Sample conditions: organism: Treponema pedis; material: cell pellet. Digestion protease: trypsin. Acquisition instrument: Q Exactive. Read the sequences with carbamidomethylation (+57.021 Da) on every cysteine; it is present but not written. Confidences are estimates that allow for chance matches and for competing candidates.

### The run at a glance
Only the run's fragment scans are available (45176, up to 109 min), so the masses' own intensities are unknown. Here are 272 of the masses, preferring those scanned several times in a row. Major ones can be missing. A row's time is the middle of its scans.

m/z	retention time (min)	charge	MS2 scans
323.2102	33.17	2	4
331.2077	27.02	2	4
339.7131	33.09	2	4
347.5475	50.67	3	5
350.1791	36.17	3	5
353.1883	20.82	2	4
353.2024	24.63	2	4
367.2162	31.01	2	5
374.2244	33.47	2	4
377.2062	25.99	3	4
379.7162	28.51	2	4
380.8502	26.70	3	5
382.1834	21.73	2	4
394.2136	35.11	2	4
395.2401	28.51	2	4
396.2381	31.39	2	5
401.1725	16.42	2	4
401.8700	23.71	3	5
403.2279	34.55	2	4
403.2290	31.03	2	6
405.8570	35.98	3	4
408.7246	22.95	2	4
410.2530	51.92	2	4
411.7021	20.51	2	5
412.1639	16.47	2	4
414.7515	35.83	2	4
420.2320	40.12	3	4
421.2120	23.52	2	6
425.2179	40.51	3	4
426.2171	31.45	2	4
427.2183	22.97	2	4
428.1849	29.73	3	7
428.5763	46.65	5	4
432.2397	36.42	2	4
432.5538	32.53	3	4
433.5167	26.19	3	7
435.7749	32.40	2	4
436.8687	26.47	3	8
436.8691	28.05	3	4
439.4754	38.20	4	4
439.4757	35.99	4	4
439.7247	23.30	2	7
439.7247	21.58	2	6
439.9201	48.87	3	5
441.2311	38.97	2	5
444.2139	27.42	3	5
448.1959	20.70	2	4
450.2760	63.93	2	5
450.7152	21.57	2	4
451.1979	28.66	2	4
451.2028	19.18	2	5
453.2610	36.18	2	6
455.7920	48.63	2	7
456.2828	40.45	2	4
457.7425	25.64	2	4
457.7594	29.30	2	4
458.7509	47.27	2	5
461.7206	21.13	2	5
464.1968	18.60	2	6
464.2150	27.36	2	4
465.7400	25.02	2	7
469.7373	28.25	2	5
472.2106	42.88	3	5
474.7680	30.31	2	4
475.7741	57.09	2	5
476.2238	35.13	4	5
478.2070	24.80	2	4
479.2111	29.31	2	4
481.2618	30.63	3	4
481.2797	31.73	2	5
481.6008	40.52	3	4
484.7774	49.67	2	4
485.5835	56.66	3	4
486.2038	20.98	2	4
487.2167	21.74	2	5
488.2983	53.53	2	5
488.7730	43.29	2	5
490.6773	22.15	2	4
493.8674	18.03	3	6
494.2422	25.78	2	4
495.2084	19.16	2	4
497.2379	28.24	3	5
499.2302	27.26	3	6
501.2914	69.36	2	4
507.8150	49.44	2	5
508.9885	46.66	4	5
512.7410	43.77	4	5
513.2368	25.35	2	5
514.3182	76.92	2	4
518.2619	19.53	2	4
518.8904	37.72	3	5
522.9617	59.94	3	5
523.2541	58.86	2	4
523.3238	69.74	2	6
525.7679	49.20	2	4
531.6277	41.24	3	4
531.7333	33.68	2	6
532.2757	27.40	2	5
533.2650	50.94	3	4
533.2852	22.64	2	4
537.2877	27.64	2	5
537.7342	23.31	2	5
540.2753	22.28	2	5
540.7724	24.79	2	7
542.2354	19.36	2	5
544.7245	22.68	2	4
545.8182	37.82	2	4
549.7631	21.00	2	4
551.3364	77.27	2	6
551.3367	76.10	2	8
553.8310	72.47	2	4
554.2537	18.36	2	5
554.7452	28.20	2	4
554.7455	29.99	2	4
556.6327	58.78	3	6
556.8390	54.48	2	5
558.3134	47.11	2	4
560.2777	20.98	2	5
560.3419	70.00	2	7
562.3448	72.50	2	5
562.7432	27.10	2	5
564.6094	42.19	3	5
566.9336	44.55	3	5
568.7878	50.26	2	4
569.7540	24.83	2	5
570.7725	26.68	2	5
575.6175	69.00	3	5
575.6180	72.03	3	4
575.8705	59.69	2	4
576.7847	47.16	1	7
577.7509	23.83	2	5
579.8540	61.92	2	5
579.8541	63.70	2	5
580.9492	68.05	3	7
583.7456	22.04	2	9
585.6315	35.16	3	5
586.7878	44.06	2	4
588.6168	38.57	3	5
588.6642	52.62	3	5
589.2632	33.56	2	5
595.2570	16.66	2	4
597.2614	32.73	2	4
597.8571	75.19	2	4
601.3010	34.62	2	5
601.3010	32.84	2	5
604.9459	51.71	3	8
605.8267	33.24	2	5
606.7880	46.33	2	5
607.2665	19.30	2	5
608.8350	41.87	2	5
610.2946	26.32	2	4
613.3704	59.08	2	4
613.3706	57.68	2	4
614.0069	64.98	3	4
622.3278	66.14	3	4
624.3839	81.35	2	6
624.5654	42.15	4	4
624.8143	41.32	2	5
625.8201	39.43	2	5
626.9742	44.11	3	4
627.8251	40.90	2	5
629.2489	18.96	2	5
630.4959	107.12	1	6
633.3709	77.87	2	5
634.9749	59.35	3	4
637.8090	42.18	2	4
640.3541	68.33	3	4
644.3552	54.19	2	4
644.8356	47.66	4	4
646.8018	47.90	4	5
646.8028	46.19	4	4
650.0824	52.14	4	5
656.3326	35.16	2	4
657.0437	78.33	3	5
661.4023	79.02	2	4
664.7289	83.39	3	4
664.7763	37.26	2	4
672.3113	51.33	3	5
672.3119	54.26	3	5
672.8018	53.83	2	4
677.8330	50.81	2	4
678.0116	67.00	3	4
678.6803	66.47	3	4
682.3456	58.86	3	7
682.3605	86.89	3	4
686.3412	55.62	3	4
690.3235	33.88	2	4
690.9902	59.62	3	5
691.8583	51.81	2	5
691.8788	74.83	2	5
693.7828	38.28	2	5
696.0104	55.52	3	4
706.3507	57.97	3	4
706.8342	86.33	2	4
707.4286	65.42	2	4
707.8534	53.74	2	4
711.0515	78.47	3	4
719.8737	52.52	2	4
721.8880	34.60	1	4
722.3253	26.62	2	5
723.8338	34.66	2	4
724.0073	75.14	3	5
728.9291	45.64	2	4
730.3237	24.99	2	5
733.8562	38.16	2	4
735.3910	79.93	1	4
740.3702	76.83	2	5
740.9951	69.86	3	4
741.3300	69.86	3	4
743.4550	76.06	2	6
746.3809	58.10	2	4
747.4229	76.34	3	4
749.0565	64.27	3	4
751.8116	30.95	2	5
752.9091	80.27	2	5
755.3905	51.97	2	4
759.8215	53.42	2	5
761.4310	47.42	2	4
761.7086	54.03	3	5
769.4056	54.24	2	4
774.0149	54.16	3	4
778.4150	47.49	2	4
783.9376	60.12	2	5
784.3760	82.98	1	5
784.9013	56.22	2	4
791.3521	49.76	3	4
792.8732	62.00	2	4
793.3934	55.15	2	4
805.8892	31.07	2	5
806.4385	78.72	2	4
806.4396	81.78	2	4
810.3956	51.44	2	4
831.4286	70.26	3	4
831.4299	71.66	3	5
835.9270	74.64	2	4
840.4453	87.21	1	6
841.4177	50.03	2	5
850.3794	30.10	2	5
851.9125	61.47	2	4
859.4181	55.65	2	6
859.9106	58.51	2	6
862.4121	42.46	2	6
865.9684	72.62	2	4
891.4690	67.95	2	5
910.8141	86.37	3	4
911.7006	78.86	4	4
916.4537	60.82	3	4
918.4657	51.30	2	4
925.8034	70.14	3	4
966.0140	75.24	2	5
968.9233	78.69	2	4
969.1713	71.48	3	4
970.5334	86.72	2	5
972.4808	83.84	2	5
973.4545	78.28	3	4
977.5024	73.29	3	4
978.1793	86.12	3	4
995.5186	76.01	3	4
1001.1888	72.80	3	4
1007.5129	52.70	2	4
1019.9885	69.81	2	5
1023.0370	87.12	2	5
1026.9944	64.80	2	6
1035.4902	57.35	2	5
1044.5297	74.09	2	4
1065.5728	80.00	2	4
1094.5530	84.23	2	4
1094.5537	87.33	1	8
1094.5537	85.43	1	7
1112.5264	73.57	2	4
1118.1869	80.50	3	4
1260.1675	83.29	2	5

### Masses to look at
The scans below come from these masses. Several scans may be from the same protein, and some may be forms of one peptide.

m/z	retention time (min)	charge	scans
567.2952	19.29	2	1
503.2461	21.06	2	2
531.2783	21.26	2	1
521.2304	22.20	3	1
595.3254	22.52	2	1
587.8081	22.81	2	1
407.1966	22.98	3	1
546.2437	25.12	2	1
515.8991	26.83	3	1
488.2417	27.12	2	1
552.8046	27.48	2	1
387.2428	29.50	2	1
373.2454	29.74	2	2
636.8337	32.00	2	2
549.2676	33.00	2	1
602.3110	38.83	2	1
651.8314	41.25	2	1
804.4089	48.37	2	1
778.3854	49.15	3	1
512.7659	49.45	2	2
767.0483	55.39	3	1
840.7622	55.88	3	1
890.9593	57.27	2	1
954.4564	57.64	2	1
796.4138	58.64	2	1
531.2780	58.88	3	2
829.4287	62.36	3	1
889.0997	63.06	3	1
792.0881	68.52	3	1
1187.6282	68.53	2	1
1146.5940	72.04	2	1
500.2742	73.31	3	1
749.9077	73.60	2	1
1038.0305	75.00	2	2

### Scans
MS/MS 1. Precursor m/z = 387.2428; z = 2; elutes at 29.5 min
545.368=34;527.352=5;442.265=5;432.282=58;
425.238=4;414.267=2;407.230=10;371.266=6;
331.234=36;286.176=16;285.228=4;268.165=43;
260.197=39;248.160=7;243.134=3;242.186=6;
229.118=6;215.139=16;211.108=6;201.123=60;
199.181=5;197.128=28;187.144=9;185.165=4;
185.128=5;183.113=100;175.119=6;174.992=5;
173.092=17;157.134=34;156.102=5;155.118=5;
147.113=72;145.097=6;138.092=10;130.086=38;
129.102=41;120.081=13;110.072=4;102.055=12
Possible sequences:
1. EVLTAIK [0.95]
Source protein: Methyl-accepting chemotaxis protein (TPE_1979, S6A117, Treponema pedis)
Marked peaks:
102.06,a1
129.10,y1-H2O
130.09,y1-NH3
145.10,int(TA-CO)
147.11,y1
157.13,int(AI-CO)
173.09,int(TA)
185.13,int(AI)
187.14,int(LT-CO)
197.13,int(LT-H2O)
201.12,a2
211.11,b2-H2O
215.14,int(LT)
229.12,b2
242.19,y2-H2O
260.20,y2
268.17,int(LTA-H2O)
286.18,int(LTA)
331.23,y3
414.27,y4-H2O
425.24,b4-H2O
432.28,y4
527.35,y5-H2O
545.37,y5

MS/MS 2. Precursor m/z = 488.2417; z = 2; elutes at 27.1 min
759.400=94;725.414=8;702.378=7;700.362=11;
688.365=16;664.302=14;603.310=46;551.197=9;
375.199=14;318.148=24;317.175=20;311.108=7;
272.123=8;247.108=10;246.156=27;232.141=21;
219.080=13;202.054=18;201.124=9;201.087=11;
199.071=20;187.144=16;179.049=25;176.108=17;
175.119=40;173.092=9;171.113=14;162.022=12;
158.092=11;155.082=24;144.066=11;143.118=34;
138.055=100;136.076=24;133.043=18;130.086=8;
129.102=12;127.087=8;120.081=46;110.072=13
Possible sequences:
1. DTAEVIDGR [0.98]
Source protein: Methyl-accepting chemotaxis protein (TPE_1979, S6A117, Treponema pedis)
Marked peaks:
158.09,y1-NH3
175.12,y1
199.07,b2-H2O
232.14,y2
688.37,y6
759.40,y7

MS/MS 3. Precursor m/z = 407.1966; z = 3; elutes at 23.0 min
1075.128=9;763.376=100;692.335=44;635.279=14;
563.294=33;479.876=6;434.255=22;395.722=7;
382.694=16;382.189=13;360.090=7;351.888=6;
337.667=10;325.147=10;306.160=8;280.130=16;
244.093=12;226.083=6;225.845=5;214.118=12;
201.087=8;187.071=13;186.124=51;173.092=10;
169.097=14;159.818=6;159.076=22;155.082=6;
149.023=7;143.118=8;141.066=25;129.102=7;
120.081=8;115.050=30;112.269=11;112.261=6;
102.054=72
Possible sequences:
1. GGENVAEEMRK [0.99]
Source protein: Methyl-accepting chemotaxis protein (TPE_1979, S6A117, Treponema pedis)
Marked peaks:
102.05,imm. E
115.05,b2
129.10,y1-H2O
159.08,int(GE-CO)
173.09,int(AE-CO)
186.12,int(NV-CO)
187.07,int(GE)
201.09,int(AE)
214.12,int(NV)
226.08,b3-H2O
244.09,b3
337.67,y5-H2O++
382.19,y6++
434.26,y3
563.29,y4
692.34,y5
763.38,y6

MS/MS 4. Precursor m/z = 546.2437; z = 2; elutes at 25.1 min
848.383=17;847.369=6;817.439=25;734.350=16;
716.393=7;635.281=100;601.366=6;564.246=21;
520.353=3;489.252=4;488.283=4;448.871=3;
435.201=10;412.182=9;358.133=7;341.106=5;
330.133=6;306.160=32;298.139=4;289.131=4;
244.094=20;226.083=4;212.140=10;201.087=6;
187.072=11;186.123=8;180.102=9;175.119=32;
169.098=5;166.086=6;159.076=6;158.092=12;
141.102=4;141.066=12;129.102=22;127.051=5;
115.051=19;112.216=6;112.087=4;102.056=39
Compared with scan 3, this peptide measures about 128.10 Da lighter. Recurring here: that scan's b2 and b3. Moved by the same mass: scan 3's y3 to 306.16 (y2 here), y4 to 435.20 (y3 here), y5 to 564.25 (y4 here), y6 to 635.28 (y5 here).
Possible sequences:
1. GGENVAEEMR [0.99]
Source protein: Methyl-accepting chemotaxis protein (TPE_1979, S6A117, Treponema pedis)
Marked peaks:
102.06,imm. E
112.09,imm. R-NH3
115.05,b2
158.09,y1-NH3
159.08,int(GE-CO)
175.12,y1
187.07,int(GE)
201.09,int(AE)
226.08,b3-H2O
244.09,b3
289.13,y2-NH3
306.16,y2
341.11,b4-NH3
358.13,b4
435.20,y3
564.25,y4
635.28,y5
734.35,y6
848.38,y7

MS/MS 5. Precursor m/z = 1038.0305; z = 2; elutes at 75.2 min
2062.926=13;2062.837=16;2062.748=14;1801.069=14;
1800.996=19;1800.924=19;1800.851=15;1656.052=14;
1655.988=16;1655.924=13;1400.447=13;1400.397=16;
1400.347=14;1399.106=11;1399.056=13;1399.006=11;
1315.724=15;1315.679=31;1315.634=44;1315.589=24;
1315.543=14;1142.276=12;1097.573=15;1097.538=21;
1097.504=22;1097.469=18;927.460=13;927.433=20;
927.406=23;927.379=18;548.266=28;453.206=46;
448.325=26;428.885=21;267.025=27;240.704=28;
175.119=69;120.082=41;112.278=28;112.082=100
Possible sequences:
1. LTGEFIVAFAVPVYDYDR [0.90]
Source protein: Methyl-accepting chemotaxis protein (TPE_1979, S6A117, Treponema pedis)
Marked peaks:
120.08,imm. F
175.12,y1
453.21,y3
548.27,b5
927.43,y7
1097.54,y9
1315.63,y11

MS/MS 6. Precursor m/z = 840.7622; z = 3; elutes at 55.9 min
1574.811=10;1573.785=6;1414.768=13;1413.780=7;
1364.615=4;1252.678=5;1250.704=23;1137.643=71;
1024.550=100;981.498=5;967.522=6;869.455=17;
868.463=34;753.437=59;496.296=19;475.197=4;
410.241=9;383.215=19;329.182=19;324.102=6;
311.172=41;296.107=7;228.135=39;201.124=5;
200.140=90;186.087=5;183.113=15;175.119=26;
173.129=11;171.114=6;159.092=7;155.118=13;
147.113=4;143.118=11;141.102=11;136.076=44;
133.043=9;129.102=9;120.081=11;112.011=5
Possible sequences:
1. NITVGQNGYCYILGVDGTVIAHR [0.99]
Source protein: Methyl-accepting chemotaxis protein (TPE_1979, S6A117, Treponema pedis)
Marked peaks:
133.04,imm. C(cam)
136.08,imm. Y
143.12,int(LG-CO)
171.11,int(LG)
173.13,int(TV-CO)
175.12,y1
183.11,int(TV-H2O)
186.09,int(GQ)
200.14,a2
201.12,int(TV)
228.14,b2
296.11,int(YC-CO)
311.17,b3-H2O
324.10,int(YC)
329.18,b3
383.22,y3
410.24,b4-H2O
496.30,y4
753.44,y7
868.46,y8
967.52,y9
1024.55,y10
1137.64,y11
1250.70,y12
1413.78,y13

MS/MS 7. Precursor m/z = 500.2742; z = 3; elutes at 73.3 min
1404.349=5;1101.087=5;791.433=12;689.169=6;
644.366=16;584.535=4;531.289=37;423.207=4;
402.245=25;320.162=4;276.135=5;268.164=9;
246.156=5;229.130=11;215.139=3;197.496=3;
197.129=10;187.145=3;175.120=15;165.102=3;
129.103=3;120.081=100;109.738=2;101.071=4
Possible sequences:
1. ITAFFQFLEGVAR [0.99]
Source protein: Methyl-accepting chemotaxis protein (TPE_1979, S6A117, Treponema pedis)
Marked peaks:
101.07,imm. Q
120.08,imm. F
175.12,y1
187.15,a2
197.13,b2-H2O
215.14,b2
229.13,y2-NH3
246.16,y2
268.16,b3-H2O
276.14,int(FQ)
320.16,int(TAF)
402.25,y4
531.29,y5
644.37,y6
791.43,y7

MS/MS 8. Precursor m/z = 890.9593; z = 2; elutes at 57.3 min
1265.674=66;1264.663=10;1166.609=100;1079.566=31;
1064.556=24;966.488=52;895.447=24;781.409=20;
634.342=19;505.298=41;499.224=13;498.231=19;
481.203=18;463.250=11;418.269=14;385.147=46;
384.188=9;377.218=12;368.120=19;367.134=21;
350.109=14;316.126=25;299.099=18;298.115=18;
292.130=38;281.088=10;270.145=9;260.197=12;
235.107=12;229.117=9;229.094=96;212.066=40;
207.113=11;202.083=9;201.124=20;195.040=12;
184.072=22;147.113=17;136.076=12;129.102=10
Possible sequences:
1. NNSSLVSLANFESSALK [0.99]
Source protein: Methyl-accepting chemotaxis protein (TPE_1979, S6A117, Treponema pedis)
Marked peaks:
129.10,y1-H2O
147.11,y1
184.07,int(NS-H2O)
201.12,int(SL)
202.08,int(NS)
212.07,b2-NH3
229.09,b2
260.20,y2
298.12,b3-H2O
299.10,b3-NH3
316.13,b3
385.15,b4-H2O
418.27,y4
498.23,b5-H2O
505.30,y5
634.34,y6
781.41,y7
895.45,y8
966.49,y9
1079.57,y10
1166.61,y11
1265.67,y12

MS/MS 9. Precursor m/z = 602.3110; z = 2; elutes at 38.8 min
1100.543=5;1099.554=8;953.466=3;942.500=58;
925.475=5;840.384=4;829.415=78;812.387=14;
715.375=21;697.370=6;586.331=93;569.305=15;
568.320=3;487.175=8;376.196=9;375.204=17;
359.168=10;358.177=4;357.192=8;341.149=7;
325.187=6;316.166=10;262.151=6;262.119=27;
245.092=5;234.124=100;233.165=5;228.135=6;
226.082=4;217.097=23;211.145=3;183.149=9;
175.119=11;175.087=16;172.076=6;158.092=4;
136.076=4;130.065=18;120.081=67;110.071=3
Possible sequences:
1. NFLNEPINSR [0.99]
Source protein: Methyl-accepting chemotaxis protein (TPE_1979, S6A117, Treponema pedis)
Marked peaks:
120.08,imm. F
158.09,y1-NH3
175.12,y1
183.15,int(PI-CO)
211.15,int(PI)
228.14,int(LN)
234.12,a2
245.09,b2-NH3
262.12,b2
262.15,y2
325.19,int(PIN)
357.19,b3-H2O
358.18,b3-NH3
359.17,y3-NH3
375.20,b3
376.20,y3
568.32,y5-H2O
569.31,y5-NH3
586.33,y5
697.37,y6-H2O
715.38,y6
812.39,y7-NH3
829.42,y7
925.48,y8-NH3
942.50,y8

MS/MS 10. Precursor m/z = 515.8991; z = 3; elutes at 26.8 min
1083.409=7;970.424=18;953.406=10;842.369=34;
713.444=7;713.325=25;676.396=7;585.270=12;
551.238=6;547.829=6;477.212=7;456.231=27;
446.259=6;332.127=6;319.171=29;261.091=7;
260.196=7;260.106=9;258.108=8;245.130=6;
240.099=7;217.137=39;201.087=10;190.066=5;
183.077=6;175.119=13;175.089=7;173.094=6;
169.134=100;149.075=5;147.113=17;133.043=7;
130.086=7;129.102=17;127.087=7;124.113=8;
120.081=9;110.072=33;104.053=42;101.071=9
Possible sequences:
1. LMEAMQEQEHGSR [0.99]
Source protein: Methyl-accepting chemotaxis protein (TPE_1979, S6A117, Treponema pedis)
Marked peaks:
101.07,imm. Q
104.05,imm. M
110.07,imm. H
175.12,y1
183.08,int(EA-H2O)
201.09,int(EA)
217.14,a2
245.13,b2
258.11,int(QE)
260.11,int(MQ)
319.17,y3
332.13,int(MEA)
456.23,y4
477.21,y8-NH3++
551.24,y9++
585.27,y5
713.33,y6
842.37,y7
953.41,y8-NH3
970.42,y8

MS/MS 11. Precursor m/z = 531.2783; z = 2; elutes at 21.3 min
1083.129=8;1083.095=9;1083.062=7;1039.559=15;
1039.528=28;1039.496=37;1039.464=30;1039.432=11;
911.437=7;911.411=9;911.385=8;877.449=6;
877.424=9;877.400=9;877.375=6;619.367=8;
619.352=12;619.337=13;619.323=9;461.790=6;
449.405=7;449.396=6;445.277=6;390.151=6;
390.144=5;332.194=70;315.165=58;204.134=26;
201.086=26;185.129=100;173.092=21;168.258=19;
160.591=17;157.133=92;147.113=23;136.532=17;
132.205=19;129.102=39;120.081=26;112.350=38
Possible sequences:
1. LAEESSIQGK [0.70]
2. LAEESSLQGK [0.25]
Source protein: Methyl-accepting chemotaxis protein (TPE_1979, S6A117, Treponema pedis)
Marked peaks (top candidate):
129.10,y1-H2O
147.11,y1
157.13,a2
173.09,int(AE-CO)
185.13,b2
201.09,int(AE)
204.13,y2
315.17,y3-NH3
332.19,y3
445.28,y4
619.34,y6
877.42,y8

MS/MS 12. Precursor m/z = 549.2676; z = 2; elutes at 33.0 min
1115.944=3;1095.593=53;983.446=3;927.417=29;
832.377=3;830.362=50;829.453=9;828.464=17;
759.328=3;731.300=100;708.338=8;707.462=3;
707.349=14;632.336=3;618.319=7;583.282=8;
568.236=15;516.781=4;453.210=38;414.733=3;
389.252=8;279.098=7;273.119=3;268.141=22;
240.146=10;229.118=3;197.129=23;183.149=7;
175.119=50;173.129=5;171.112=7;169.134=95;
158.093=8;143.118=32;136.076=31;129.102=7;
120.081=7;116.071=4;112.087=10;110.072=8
Relative to scan 5, the neutral mass is about 977.53 Da lighter. The peaks in common include that scan's y1, y3 and y7.
Possible sequences:
1. AVPVYDYDR [0.99]
Source protein: Methyl-accepting chemotaxis protein (TPE_1979, S6A117, Treponema pedis)
Marked peaks:
112.09,imm. R-NH3
136.08,imm. Y
143.12,a2
158.09,y1-NH3
169.13,int(VP-CO)
171.11,b2
175.12,y1
197.13,int(VP)
273.12,y2-NH3
279.10,int(YD)
453.21,y3
568.24,y4
731.30,y5
830.36,y6
927.42,y7

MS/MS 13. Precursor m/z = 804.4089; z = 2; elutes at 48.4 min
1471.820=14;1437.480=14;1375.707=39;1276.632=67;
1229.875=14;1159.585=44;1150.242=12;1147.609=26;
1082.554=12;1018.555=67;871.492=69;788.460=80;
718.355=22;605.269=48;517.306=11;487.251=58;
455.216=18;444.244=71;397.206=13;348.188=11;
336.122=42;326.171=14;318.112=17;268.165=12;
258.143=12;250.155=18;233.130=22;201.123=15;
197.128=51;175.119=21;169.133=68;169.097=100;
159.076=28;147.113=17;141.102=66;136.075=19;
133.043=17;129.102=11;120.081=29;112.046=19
Possible sequences:
1. APVEEFM(ox)GTIQTLR [0.99]
Source protein: Methyl-accepting chemotaxis protein (TPE_1979, S6A117, Treponema pedis)
Marked peaks:
120.08,imm. F
141.10,a2
169.10,b2
175.12,y1
250.16,b3-H2O
268.17,b3
326.17,int(PVE)
397.21,b4
444.24,int(TIQT)
455.22,int(PVEE)
517.31,y4
788.46,y7
871.49,y8-CH4SO
1082.55,y9
1147.61,y10-CH4SO

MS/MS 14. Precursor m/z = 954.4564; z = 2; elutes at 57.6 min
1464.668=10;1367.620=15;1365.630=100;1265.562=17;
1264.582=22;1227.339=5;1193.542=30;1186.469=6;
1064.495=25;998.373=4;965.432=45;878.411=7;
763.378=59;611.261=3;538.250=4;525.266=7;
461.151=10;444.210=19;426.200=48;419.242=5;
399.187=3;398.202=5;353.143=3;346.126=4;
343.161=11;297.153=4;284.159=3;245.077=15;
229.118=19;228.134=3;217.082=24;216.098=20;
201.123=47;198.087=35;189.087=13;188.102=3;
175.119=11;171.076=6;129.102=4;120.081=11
Possible sequences:
1. DINTVTAEVSDGSAEMLR [0.99]
Source protein: Methyl-accepting chemotaxis protein (TPE_1979, S6A117, Treponema pedis)
Marked peaks:
175.12,y1
188.10,int(NT-CO)
198.09,int(NT-H2O)
201.12,a2
216.10,int(NT)
228.13,int(IN)
229.12,b2
343.16,b3
419.24,y3
426.20,b4-H2O
444.21,b4
525.27,b5-H2O
763.38,y7
878.41,y8
965.43,y9
1064.50,y10
1193.54,y11
1264.58,y12
1365.63,y13

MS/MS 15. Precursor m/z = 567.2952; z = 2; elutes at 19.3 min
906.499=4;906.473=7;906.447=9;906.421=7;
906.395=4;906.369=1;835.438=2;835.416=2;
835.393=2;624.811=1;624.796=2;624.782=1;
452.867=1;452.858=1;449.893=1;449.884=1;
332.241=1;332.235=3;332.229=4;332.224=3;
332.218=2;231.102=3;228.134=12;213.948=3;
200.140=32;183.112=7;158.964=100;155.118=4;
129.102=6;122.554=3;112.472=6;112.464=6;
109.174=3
Possible sequences:
1. NLASATEDGKK [0.65]
Source protein: Methyl-accepting chemotaxis protein (TPE_1979, S6A117, Treponema pedis), if the peptide is right
Marked peaks:
129.10,y1-H2O
200.14,a2
228.13,b2
332.23,y3
835.42,y8
906.45,y9

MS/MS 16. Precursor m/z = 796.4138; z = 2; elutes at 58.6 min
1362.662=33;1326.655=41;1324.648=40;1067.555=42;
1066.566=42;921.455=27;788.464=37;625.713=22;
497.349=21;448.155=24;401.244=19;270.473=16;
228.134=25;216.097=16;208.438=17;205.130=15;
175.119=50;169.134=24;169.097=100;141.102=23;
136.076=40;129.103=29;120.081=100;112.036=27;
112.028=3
Against scan 13, this peptide measures about 15.99 Da lighter. Shared peaks include scan 13's b2, y1 and y7. Moved by the same mass: that scan's y9 to 1066.57.
Possible sequences:
1. APVEEFMGTIQTLR [0.90]
Source protein: Methyl-accepting chemotaxis protein (TPE_1979, S6A117, Treponema pedis)
Marked peaks:
120.08,imm. F
141.10,a2
169.10,b2
175.12,y1
788.46,y7
1066.57,y9
1324.65,y11

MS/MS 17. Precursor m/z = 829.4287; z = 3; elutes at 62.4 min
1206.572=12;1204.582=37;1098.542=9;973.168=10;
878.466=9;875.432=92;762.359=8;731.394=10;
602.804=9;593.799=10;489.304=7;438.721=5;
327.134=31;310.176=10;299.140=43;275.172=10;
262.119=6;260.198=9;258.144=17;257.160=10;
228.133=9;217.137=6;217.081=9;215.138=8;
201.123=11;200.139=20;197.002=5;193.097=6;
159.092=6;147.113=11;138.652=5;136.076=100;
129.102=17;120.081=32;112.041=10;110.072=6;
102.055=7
Possible sequences:
1. LPLHGNNEITDLAGYFNQTIQK [0.90]
Source protein: Methyl-accepting chemotaxis protein (TPE_1979, S6A117, Treponema pedis)
Marked peaks:
102.06,imm. E
110.07,imm. H
120.08,imm. F
129.10,y1-H2O
136.08,imm. Y
147.11,y1
215.14,int(IT)
217.08,int(TD)
257.16,y2-H2O
258.14,y2-NH3
262.12,int(FN)
275.17,y2
489.30,y4
593.80,b11-H2O++
602.80,b11++
731.39,y6
875.43,b8
878.47,y7
1098.54,y9
1204.58,b11

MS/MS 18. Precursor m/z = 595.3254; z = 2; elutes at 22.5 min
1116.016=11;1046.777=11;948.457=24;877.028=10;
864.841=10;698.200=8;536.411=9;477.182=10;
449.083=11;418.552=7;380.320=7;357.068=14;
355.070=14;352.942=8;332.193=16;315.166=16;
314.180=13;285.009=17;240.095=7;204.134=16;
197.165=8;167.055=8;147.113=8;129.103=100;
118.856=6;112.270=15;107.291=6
Possible sequences:
1. KLAEESSIQGK [0.65]
2. KLAEESSLQGK [0.25]
Source protein: Methyl-accepting chemotaxis protein (TPE_1979, S6A117, Treponema pedis)
Marked peaks (top candidate):
129.10,y1-H2O
147.11,y1
204.13,y2
314.18,y3-H2O
315.17,y3-NH3
332.19,y3
948.46,y9

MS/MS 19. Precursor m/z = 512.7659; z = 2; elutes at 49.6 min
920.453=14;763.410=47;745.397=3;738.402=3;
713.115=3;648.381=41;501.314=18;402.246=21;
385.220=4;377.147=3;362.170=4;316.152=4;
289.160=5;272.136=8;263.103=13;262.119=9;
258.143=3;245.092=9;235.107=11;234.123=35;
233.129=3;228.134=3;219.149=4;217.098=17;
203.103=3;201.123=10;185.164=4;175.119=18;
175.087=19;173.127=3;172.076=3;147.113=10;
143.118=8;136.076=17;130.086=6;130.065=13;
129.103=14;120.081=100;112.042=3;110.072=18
Possible sequences:
1. NFDFVLNR [0.99]
Source protein: Methyl-accepting chemotaxis protein (TPE_1979, S6A117, Treponema pedis)
Marked peaks:
120.08,imm. F
175.12,y1
228.13,int(LN)
234.12,a2
235.11,int(FD-CO)
245.09,b2-NH3
262.12,b2
263.10,int(FD)
272.14,y2-NH3
289.16,y2
362.17,int(DFV)
377.15,b3
385.22,y3-NH3
402.25,y3
501.31,y4
648.38,y5
745.40,y6-H2O
763.41,y6

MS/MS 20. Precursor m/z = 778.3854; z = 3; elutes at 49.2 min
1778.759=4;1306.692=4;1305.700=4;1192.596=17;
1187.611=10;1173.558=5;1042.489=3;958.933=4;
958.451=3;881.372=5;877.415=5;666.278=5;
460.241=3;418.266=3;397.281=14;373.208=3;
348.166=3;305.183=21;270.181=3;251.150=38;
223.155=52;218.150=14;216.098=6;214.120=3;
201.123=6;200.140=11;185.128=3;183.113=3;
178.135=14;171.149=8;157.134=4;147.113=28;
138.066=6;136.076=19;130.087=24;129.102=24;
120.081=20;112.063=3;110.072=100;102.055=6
Possible sequences:
1. HLDNGETNFIGDRPWYISAK [0.90]
Source protein: Methyl-accepting chemotaxis protein (TPE_1979, S6A117, Treponema pedis)
Marked peaks:
102.06,imm. E
110.07,imm. H
120.08,imm. F
129.10,y1-H2O
130.09,y1-NH3
136.08,imm. Y
147.11,y1
200.14,y2-H2O
201.12,y2-NH3
216.10,int(TN)
218.15,y2
223.16,a2
251.15,b2
305.18,y3
348.17,b3-H2O
418.27,y4
666.28,b6
881.37,b8
958.45,b16++
1192.60,y10
1305.70,y11
1306.69,y11 13C
Likely also present: VVAINEELLDSPEK, 2+, precursor 778.42. Ions: b3 270.18, y3 373.21, y4 460.24, y10 1173.56

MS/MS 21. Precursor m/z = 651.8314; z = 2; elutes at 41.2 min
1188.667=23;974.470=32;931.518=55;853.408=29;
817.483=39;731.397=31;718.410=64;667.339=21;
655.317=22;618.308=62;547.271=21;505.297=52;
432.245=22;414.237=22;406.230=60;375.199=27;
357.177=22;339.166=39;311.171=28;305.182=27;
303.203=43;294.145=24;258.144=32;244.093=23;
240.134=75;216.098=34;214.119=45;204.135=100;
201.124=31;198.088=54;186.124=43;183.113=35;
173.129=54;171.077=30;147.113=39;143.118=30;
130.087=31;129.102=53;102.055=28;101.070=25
Possible sequences:
1. QSIENLADEVGK [0.99]
Source protein: Methyl-accepting chemotaxis protein (TPE_1979, S6A117, Treponema pedis)
Marked peaks:
101.07,a1
102.06,imm. E
129.10,y1-H2O
130.09,y1-NH3
147.11,y1
186.12,y2-H2O
198.09,b2-H2O
204.14,y2
216.10,b2
303.20,y3
311.17,b3-H2O
339.17,int(IEN-H2O)
357.18,int(IEN)
414.24,y4-H2O
432.25,y4
547.27,y5
618.31,y6
667.34,b6-H2O
731.40,y7
853.41,b8-H2O
974.47,y9
Likely also present: ISGLNVNVVTSAK, 2+, precursor 651.38. Ions: b2 201.12, b3 258.14, y3 305.18, y4 406.23, y5 505.30, y7 718.41, y8 817.48, y9 931.52

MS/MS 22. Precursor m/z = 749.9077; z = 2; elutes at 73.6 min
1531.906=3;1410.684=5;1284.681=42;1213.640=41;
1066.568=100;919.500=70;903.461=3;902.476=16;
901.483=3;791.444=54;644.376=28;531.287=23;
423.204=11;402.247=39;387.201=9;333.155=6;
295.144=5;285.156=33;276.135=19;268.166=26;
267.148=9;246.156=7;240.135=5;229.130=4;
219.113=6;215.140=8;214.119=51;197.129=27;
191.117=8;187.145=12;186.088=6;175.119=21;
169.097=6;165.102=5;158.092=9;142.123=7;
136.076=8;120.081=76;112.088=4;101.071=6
Same neutral mass as scan 7, in a different charge state and at about the same time. Recurring here: that scan's b2, y1, y2, y4, y5, y6 and y7.
Possible sequences:
1. ITAFFQFLEGVAR [0.99]
Source protein: Methyl-accepting chemotaxis protein (TPE_1979, S6A117, Treponema pedis)
Marked peaks:
101.07,imm. Q
112.09,imm. R-NH3
120.08,imm. F
158.09,y1-NH3
175.12,y1
187.15,a2
191.12,int(AF-CO)
197.13,b2-H2O
215.14,b2
219.11,int(AF)
229.13,y2-NH3
246.16,y2
267.15,int(FF-CO)
268.17,b3-H2O
276.14,int(FQ)
295.14,int(FF)
402.25,y4
423.20,int(FFQ)
531.29,y5
644.38,y6
791.44,y7
901.48,y8-H2O
902.48,y8-NH3
919.50,y8
1066.57,y9
1213.64,y10
1284.68,y11

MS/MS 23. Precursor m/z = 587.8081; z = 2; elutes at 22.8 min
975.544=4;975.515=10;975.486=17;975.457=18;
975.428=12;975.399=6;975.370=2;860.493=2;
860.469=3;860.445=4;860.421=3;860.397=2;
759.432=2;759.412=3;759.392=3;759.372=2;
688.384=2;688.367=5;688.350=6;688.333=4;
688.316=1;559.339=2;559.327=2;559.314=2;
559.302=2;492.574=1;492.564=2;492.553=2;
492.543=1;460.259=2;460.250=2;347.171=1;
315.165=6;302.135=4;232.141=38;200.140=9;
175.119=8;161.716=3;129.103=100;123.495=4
Compared with scan 2, the neutral mass is about 199.13 Da heavier. The peaks in common include that scan's y1, y2, y6 and y7.
Possible sequences:
1. AKDTAEVIDGR [0.99]
Source protein: Methyl-accepting chemotaxis protein (TPE_1979, S6A117, Treponema pedis)
Marked peaks:
175.12,y1
200.14,b2
232.14,y2
302.14,int(TAE)
315.17,b3
347.17,y3
460.25,y4
559.31,y5
688.37,y6
759.39,y7
860.45,y8
975.49,y9

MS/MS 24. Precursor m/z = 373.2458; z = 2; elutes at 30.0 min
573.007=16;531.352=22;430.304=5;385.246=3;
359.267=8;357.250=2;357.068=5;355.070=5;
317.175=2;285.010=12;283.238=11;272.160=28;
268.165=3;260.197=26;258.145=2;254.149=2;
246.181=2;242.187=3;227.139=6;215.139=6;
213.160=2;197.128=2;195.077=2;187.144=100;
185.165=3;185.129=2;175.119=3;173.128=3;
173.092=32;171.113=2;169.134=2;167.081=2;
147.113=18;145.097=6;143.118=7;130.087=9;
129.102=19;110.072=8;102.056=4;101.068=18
Possible sequences:
1. TITAVLK [0.95]
Source protein: Methyl-accepting chemotaxis protein (TPE_1979, S6A117, Treponema pedis)
Marked peaks:
129.10,y1-H2O
130.09,y1-NH3
143.12,int(AV-CO)
145.10,int(TA-CO)
147.11,y1
171.11,int(AV)
173.09,int(TA)
185.17,int(VL-CO)
187.14,a2
197.13,b2-H2O
213.16,int(VL)
215.14,b2
242.19,y2-H2O
254.15,int(TAV-H2O)
260.20,y2
272.16,int(TAV)
359.27,y3
385.25,int(ITAV)
430.30,y4
531.35,y5

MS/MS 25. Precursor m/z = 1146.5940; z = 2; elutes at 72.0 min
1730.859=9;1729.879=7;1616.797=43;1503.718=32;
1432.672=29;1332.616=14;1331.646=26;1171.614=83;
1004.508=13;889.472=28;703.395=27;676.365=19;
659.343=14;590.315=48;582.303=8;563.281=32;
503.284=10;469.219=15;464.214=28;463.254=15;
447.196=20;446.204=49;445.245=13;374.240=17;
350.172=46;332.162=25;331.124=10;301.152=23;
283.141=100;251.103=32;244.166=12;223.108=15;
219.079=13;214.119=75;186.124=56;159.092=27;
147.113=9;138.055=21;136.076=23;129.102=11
Possible sequences:
1. NVSYVLLATCPANWLSENIK [0.99]
Source protein: Methyl-accepting chemotaxis protein (TPE_1979, S6A117, Treponema pedis)
Marked peaks:
129.10,y1-H2O
136.08,imm. Y
147.11,y1
159.09,imm. W
186.12,a2
214.12,b2
223.11,int(SY-CO)
251.10,int(SY)
283.14,b3-H2O
301.15,b3
331.12,int(SEN)
332.16,int(VSY-H2O)
350.17,int(VSY)
374.24,y3
446.20,b4-H2O
447.20,b4-NH3
463.25,int(SYVL)
464.21,b4
469.22,int(PANW)
503.28,y4
563.28,b5
582.30,int(PANWL)
590.32,y5
659.34,b6-NH3
676.37,b6
703.40,y6
889.47,y7
1171.61,y10
1331.65,y11
1432.67,y12
1503.72,y13
1616.80,y14
1729.88,y15

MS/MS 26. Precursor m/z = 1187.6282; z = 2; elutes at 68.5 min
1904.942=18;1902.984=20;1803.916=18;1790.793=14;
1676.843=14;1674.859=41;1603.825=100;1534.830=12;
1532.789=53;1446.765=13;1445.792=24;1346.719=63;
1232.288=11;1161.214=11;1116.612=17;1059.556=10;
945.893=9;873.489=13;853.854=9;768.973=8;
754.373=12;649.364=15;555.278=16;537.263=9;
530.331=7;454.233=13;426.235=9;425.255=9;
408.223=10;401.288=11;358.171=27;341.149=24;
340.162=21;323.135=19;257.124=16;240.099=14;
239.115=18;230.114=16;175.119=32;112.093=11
Possible sequences:
1. QQTLTQAASVTETAATIEQ(deam)IIR [0.99]
Source protein: Methyl-accepting chemotaxis protein (TPE_1979, S6A117, Treponema pedis)
Marked peaks:
175.12,y1
230.11,int(QT)
239.12,b2-H2O
240.10,b2-NH3
257.12,b2
340.16,b3-H2O
341.15,b3-NH3
358.17,b3
401.29,y3
454.23,b4-NH3
530.33,y4
555.28,b5-NH3
754.37,b7-NH3
873.49,y7
1059.56,y20++
1116.61,y10
1346.72,y12
1445.79,y13
1532.79,y14
1603.83,y15
1674.86,y16

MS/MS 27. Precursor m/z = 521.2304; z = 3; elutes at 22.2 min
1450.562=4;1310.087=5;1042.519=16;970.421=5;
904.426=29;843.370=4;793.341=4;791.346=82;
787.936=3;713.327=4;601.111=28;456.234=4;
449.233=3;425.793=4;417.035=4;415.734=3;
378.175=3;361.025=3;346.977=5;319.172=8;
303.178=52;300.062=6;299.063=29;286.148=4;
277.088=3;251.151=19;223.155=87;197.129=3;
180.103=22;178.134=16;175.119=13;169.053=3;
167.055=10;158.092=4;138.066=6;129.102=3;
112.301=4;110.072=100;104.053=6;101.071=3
Compared with scan 10, this peptide measures about 15.99 Da heavier. Shared peaks include that scan's y1, y3, y4, y6 and y8.
Possible sequences:
1. LMEAM(ox)QEQEHGSR [0.70]
2. LM(ox)EAMQEQEHGSR [0.20]
Source protein: Methyl-accepting chemotaxis protein (TPE_1979, S6A117, Treponema pedis)
Marked peaks (top candidate):
101.07,imm. Q
104.05,imm. M
110.07,imm. H
158.09,y1-NH3
175.12,y1
319.17,y3
456.23,y4
713.33,y6
970.42,y8

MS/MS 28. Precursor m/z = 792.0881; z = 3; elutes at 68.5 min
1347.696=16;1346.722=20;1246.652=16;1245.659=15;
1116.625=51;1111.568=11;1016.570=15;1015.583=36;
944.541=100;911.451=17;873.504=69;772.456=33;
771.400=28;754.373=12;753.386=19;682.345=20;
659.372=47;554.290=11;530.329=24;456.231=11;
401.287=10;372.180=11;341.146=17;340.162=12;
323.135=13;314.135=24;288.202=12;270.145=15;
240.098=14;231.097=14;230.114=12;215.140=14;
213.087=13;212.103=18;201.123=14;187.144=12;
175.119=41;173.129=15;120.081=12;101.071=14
Same neutral mass as scan 26, at another charge and at about the same time. Recurring here: that scan's y1, y3, y4, y7, y10 and y12.
Possible sequences:
1. QQTLTQAASVTETAATIEQ(deam)IIR [0.99]
Source protein: Methyl-accepting chemotaxis protein (TPE_1979, S6A117, Treponema pedis)
Marked peaks:
101.07,a1
173.13,int(VT-CO)
175.12,y1
187.14,int(TL-CO)
201.12,int(VT)
212.10,int(QT-H2O)
213.09,int(TE-H2O)
215.14,int(TL)
230.11,int(QT)
231.10,int(TE)
240.10,b2-NH3
288.20,y2
340.16,b3-H2O
341.15,b3-NH3
401.29,y3
530.33,y4
554.29,b5-H2O
659.37,y5
682.35,b6-H2O
753.39,b7-H2O
754.37,b7-NH3
771.40,b7
772.46,y6
873.50,y7
911.45,b9-H2O
944.54,y8
1015.58,y9
1111.57,b11-H2O
1116.63,y10
1245.66,y11
1246.65,y11 13C
1346.72,y12

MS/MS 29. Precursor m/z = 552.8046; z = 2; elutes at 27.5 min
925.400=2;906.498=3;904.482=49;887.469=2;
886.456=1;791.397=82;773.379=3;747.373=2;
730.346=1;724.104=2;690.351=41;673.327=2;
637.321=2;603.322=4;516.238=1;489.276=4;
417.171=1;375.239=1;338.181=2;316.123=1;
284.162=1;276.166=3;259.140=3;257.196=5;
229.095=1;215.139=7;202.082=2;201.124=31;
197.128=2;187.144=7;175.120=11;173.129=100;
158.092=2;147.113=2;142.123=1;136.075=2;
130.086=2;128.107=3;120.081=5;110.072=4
Possible sequences:
1. SIITSNNVTR [0.99]
Source protein: Methyl-accepting chemotaxis protein (TPE_1979, S6A117, Treponema pedis)
Marked peaks:
158.09,y1-NH3
173.13,a2
175.12,y1
187.14,int(IT-CO)
197.13,int(IT-H2O)
201.12,b2
202.08,int(SN)
215.14,int(IT)
259.14,y2-NH3
276.17,y2
316.12,int(SNN)
375.24,y3
417.17,int(TSNN)
489.28,y4
603.32,y5
673.33,y6-NH3
690.35,y6
773.38,y7-H2O
791.40,y7
904.48,y8

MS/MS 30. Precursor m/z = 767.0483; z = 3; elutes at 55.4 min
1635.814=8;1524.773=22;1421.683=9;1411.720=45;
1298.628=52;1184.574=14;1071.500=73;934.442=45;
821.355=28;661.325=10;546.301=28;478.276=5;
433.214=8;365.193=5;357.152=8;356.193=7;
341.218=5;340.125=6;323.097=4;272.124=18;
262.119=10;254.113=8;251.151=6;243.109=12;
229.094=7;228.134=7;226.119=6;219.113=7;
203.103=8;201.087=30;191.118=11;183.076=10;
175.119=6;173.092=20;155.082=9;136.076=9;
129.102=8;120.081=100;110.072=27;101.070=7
Possible sequences:
1. EAAFNNQIINLHLCDLSGNR [0.99]
Source protein: Methyl-accepting chemotaxis protein (TPE_1979, S6A117, Treponema pedis)
Marked peaks:
101.07,imm. Q
110.07,imm. H
120.08,imm. F
173.09,a2
175.12,y1
183.08,b2-H2O
191.12,int(AF-CO)
201.09,b2
219.11,int(AF)
228.13,int(IN)
229.09,int(NN)
243.11,int(NQ)
251.15,int(LH)
254.11,b3-H2O
262.12,int(FN)
272.12,b3
341.22,int(IIN)
356.19,int(NQI)
357.15,int(NNQ)
365.19,int(NLH)
433.21,y4
478.28,int(INLH)
546.30,y5
661.33,y6
821.36,y7
934.44,y8
1071.50,y9
1184.57,y10
1298.63,y11
1411.72,y12
1635.81,y14-NH3

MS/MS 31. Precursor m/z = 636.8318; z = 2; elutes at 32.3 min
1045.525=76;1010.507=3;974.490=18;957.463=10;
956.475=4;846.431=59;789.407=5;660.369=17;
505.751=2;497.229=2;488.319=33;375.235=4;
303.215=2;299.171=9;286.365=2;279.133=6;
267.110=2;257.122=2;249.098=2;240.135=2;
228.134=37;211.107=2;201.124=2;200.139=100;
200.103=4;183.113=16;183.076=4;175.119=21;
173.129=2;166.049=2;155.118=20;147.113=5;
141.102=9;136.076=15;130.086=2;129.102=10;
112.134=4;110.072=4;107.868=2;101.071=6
Possible sequences:
1. NIAQGEGDLTVR [0.99]
Source protein: Methyl-accepting chemotaxis protein (TPE_1979, S6A117, Treponema pedis)
Marked peaks:
101.07,imm. Q
173.13,int(TV-CO)
175.12,y1
183.11,int(TV-H2O)
200.10,int(AQ)
200.14,a2
201.12,int(TV)
211.11,b2-NH3
228.13,b2
257.12,int(AQG)
299.17,b3
375.24,y3
488.32,y4
660.37,y6
789.41,y7
846.43,y8
956.48,y9-H2O
957.46,y9-NH3
974.49,y9
1045.53,y10

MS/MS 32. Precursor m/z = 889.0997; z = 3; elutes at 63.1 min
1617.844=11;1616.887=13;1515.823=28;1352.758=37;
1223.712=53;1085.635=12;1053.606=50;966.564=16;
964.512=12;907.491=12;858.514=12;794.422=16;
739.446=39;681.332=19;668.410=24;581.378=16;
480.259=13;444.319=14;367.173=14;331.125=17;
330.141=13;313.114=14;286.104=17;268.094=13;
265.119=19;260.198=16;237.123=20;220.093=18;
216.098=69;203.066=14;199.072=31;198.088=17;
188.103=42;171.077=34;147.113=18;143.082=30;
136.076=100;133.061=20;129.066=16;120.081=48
Possible sequences:
1. NTDSTFGYYTYEGISNIASHAIIK [0.99]
Source protein: Methyl-accepting chemotaxis protein (TPE_1979, S6A117, Treponema pedis)
Marked peaks:
120.08,imm. F
136.08,imm. Y
147.11,y1
188.10,a2
198.09,b2-H2O
199.07,b2-NH3
203.07,int(DS)
216.10,b2
237.12,int(YT-CO)
260.20,y2
265.12,int(YT)
313.11,b3-H2O
331.13,b3
367.17,int(ASHA)
444.32,y4
581.38,y5
668.41,y6
739.45,y7
1053.61,y10
1223.71,y12
1352.76,y13
1515.82,y14

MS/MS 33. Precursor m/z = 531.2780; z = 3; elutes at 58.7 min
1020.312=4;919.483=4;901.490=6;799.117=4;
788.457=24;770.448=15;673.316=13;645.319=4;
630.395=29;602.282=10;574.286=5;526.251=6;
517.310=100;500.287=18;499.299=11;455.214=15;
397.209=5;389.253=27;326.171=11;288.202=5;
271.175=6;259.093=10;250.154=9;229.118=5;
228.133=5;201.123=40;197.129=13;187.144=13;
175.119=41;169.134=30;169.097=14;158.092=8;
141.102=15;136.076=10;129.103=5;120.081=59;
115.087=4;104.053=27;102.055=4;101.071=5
The same neutral mass as scan 16, in a different charge state and at about the same time. Recurring here: that scan's b2, y1 and y7.
Possible sequences:
1. APVEEFMGTIQTLR [0.99]
Source protein: Methyl-accepting chemotaxis protein (TPE_1979, S6A117, Treponema pedis)
Marked peaks:
101.07,imm. Q
102.06,imm. E
104.05,imm. M
120.08,imm. F
141.10,a2
158.09,y1-NH3
169.10,b2
169.13,int(PV-CO)
175.12,y1
197.13,int(PV)
201.12,int(VE-CO)
229.12,int(VE)
250.15,b3-H2O
259.09,int(EE)
271.18,y2-NH3
288.20,y2
326.17,int(PVE)
389.25,y3
397.21,b4
455.21,int(PVEE)
499.30,y4-H2O
500.29,y4-NH3
517.31,y4
526.25,b5
602.28,int(PVEEF)
630.40,y5
673.32,b6
770.45,y7-H2O
788.46,y7
901.49,y8-H2O

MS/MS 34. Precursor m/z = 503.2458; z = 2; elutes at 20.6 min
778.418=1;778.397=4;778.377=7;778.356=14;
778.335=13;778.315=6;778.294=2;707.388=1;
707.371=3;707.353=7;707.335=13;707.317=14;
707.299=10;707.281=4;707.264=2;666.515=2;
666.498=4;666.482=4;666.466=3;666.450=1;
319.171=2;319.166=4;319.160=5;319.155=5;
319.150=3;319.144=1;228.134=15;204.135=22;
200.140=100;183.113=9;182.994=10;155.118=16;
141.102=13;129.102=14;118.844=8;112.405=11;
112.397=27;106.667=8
Possible sequences:
1. NLASATEDGK [0.90]
Source protein: Methyl-accepting chemotaxis protein (TPE_1979, S6A117, Treponema pedis)
Marked peaks:
129.10,y1-H2O
200.14,a2
204.14,y2
228.13,b2
319.16,y3
707.32,y7
778.36,y8

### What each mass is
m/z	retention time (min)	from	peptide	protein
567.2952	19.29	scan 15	NLASATEDGKK (uncertain)	Methyl-accepting chemotaxis protein (S6A117), if the peptide is right
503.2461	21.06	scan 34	NLASATEDGK	Methyl-accepting chemotaxis protein (S6A117)
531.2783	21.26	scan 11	LAEESSIQGK (I or L uncertain)	Methyl-accepting chemotaxis protein (S6A117)
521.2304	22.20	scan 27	LMEAM(ox)QEQEHGSR (site uncertain)	Methyl-accepting chemotaxis protein (S6A117)
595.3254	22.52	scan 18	KLAEESSIQGK (I or L uncertain)	Methyl-accepting chemotaxis protein (S6A117)
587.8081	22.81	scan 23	AKDTAEVIDGR	Methyl-accepting chemotaxis protein (S6A117)
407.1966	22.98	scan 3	GGENVAEEMRK	Methyl-accepting chemotaxis protein (S6A117)
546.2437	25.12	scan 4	GGENVAEEMR	Methyl-accepting chemotaxis protein (S6A117)
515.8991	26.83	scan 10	LMEAMQEQEHGSR	Methyl-accepting chemotaxis protein (S6A117)
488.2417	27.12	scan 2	DTAEVIDGR	Methyl-accepting chemotaxis protein (S6A117)
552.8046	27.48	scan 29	SIITSNNVTR	Methyl-accepting chemotaxis protein (S6A117)
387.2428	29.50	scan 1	EVLTAIK	Methyl-accepting chemotaxis protein (S6A117)
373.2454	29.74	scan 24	TITAVLK	Methyl-accepting chemotaxis protein (S6A117)
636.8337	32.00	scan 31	NIAQGEGDLTVR	Methyl-accepting chemotaxis protein (S6A117)
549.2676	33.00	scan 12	AVPVYDYDR	Methyl-accepting chemotaxis protein (S6A117)
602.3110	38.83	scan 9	NFLNEPINSR	Methyl-accepting chemotaxis protein (S6A117)
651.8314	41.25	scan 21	QSIENLADEVGK	Methyl-accepting chemotaxis protein (S6A117)
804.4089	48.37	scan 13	APVEEFM(ox)GTIQTLR	Methyl-accepting chemotaxis protein (S6A117)
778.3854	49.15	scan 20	HLDNGETNFIGDRPWYISAK	Methyl-accepting chemotaxis protein (S6A117)
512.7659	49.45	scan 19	NFDFVLNR	Methyl-accepting chemotaxis protein (S6A117)
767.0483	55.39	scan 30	EAAFNNQIINLHLCDLSGNR	Methyl-accepting chemotaxis protein (S6A117)
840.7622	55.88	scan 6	NITVGQNGYCYILGVDGTVIAHR	Methyl-accepting chemotaxis protein (S6A117)
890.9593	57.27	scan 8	NNSSLVSLANFESSALK	Methyl-accepting chemotaxis protein (S6A117)
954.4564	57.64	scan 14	DINTVTAEVSDGSAEMLR	Methyl-accepting chemotaxis protein (S6A117)
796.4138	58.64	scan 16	APVEEFMGTIQTLR	Methyl-accepting chemotaxis protein (S6A117)
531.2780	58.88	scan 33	APVEEFMGTIQTLR	Methyl-accepting chemotaxis protein (S6A117)
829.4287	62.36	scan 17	LPLHGNNEITDLAGYFNQTIQK	Methyl-accepting chemotaxis protein (S6A117)
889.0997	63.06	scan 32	NTDSTFGYYTYEGISNIASHAIIK	Methyl-accepting chemotaxis protein (S6A117)
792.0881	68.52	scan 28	QQTLTQAASVTETAATIEQ(deam)IIR	Methyl-accepting chemotaxis protein (S6A117)
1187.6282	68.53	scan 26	QQTLTQAASVTETAATIEQ(deam)IIR	Methyl-accepting chemotaxis protein (S6A117)
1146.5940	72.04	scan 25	NVSYVLLATCPANWLSENIK	Methyl-accepting chemotaxis protein (S6A117)
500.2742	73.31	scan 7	ITAFFQFLEGVAR	Methyl-accepting chemotaxis protein (S6A117)
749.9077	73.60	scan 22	ITAFFQFLEGVAR	Methyl-accepting chemotaxis protein (S6A117)
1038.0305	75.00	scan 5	LTGEFIVAFAVPVYDYDR	Methyl-accepting chemotaxis protein (S6A117)

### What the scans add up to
- Scans 1, 2, 3, 4, 5, 6, 7, 8, 9, 10, 11, 12, 13, 14, 16, 17, 18, 19, 20, 21, 22, 23, 24, 25, 26, 27, 28, 29, 30, 31, 32, 33 and 34: 28 peptides of Methyl-accepting chemotaxis protein (TPE_1979, S6A117, Treponema pedis). These scans cover residues 50-73, 94-133, 137-215, 224-264, 274-287, 325-358, 403-424, 470-479, 481-490, 543-560, 597-645 and 683-694 of its 697 residues. Scan 15 may belong here too.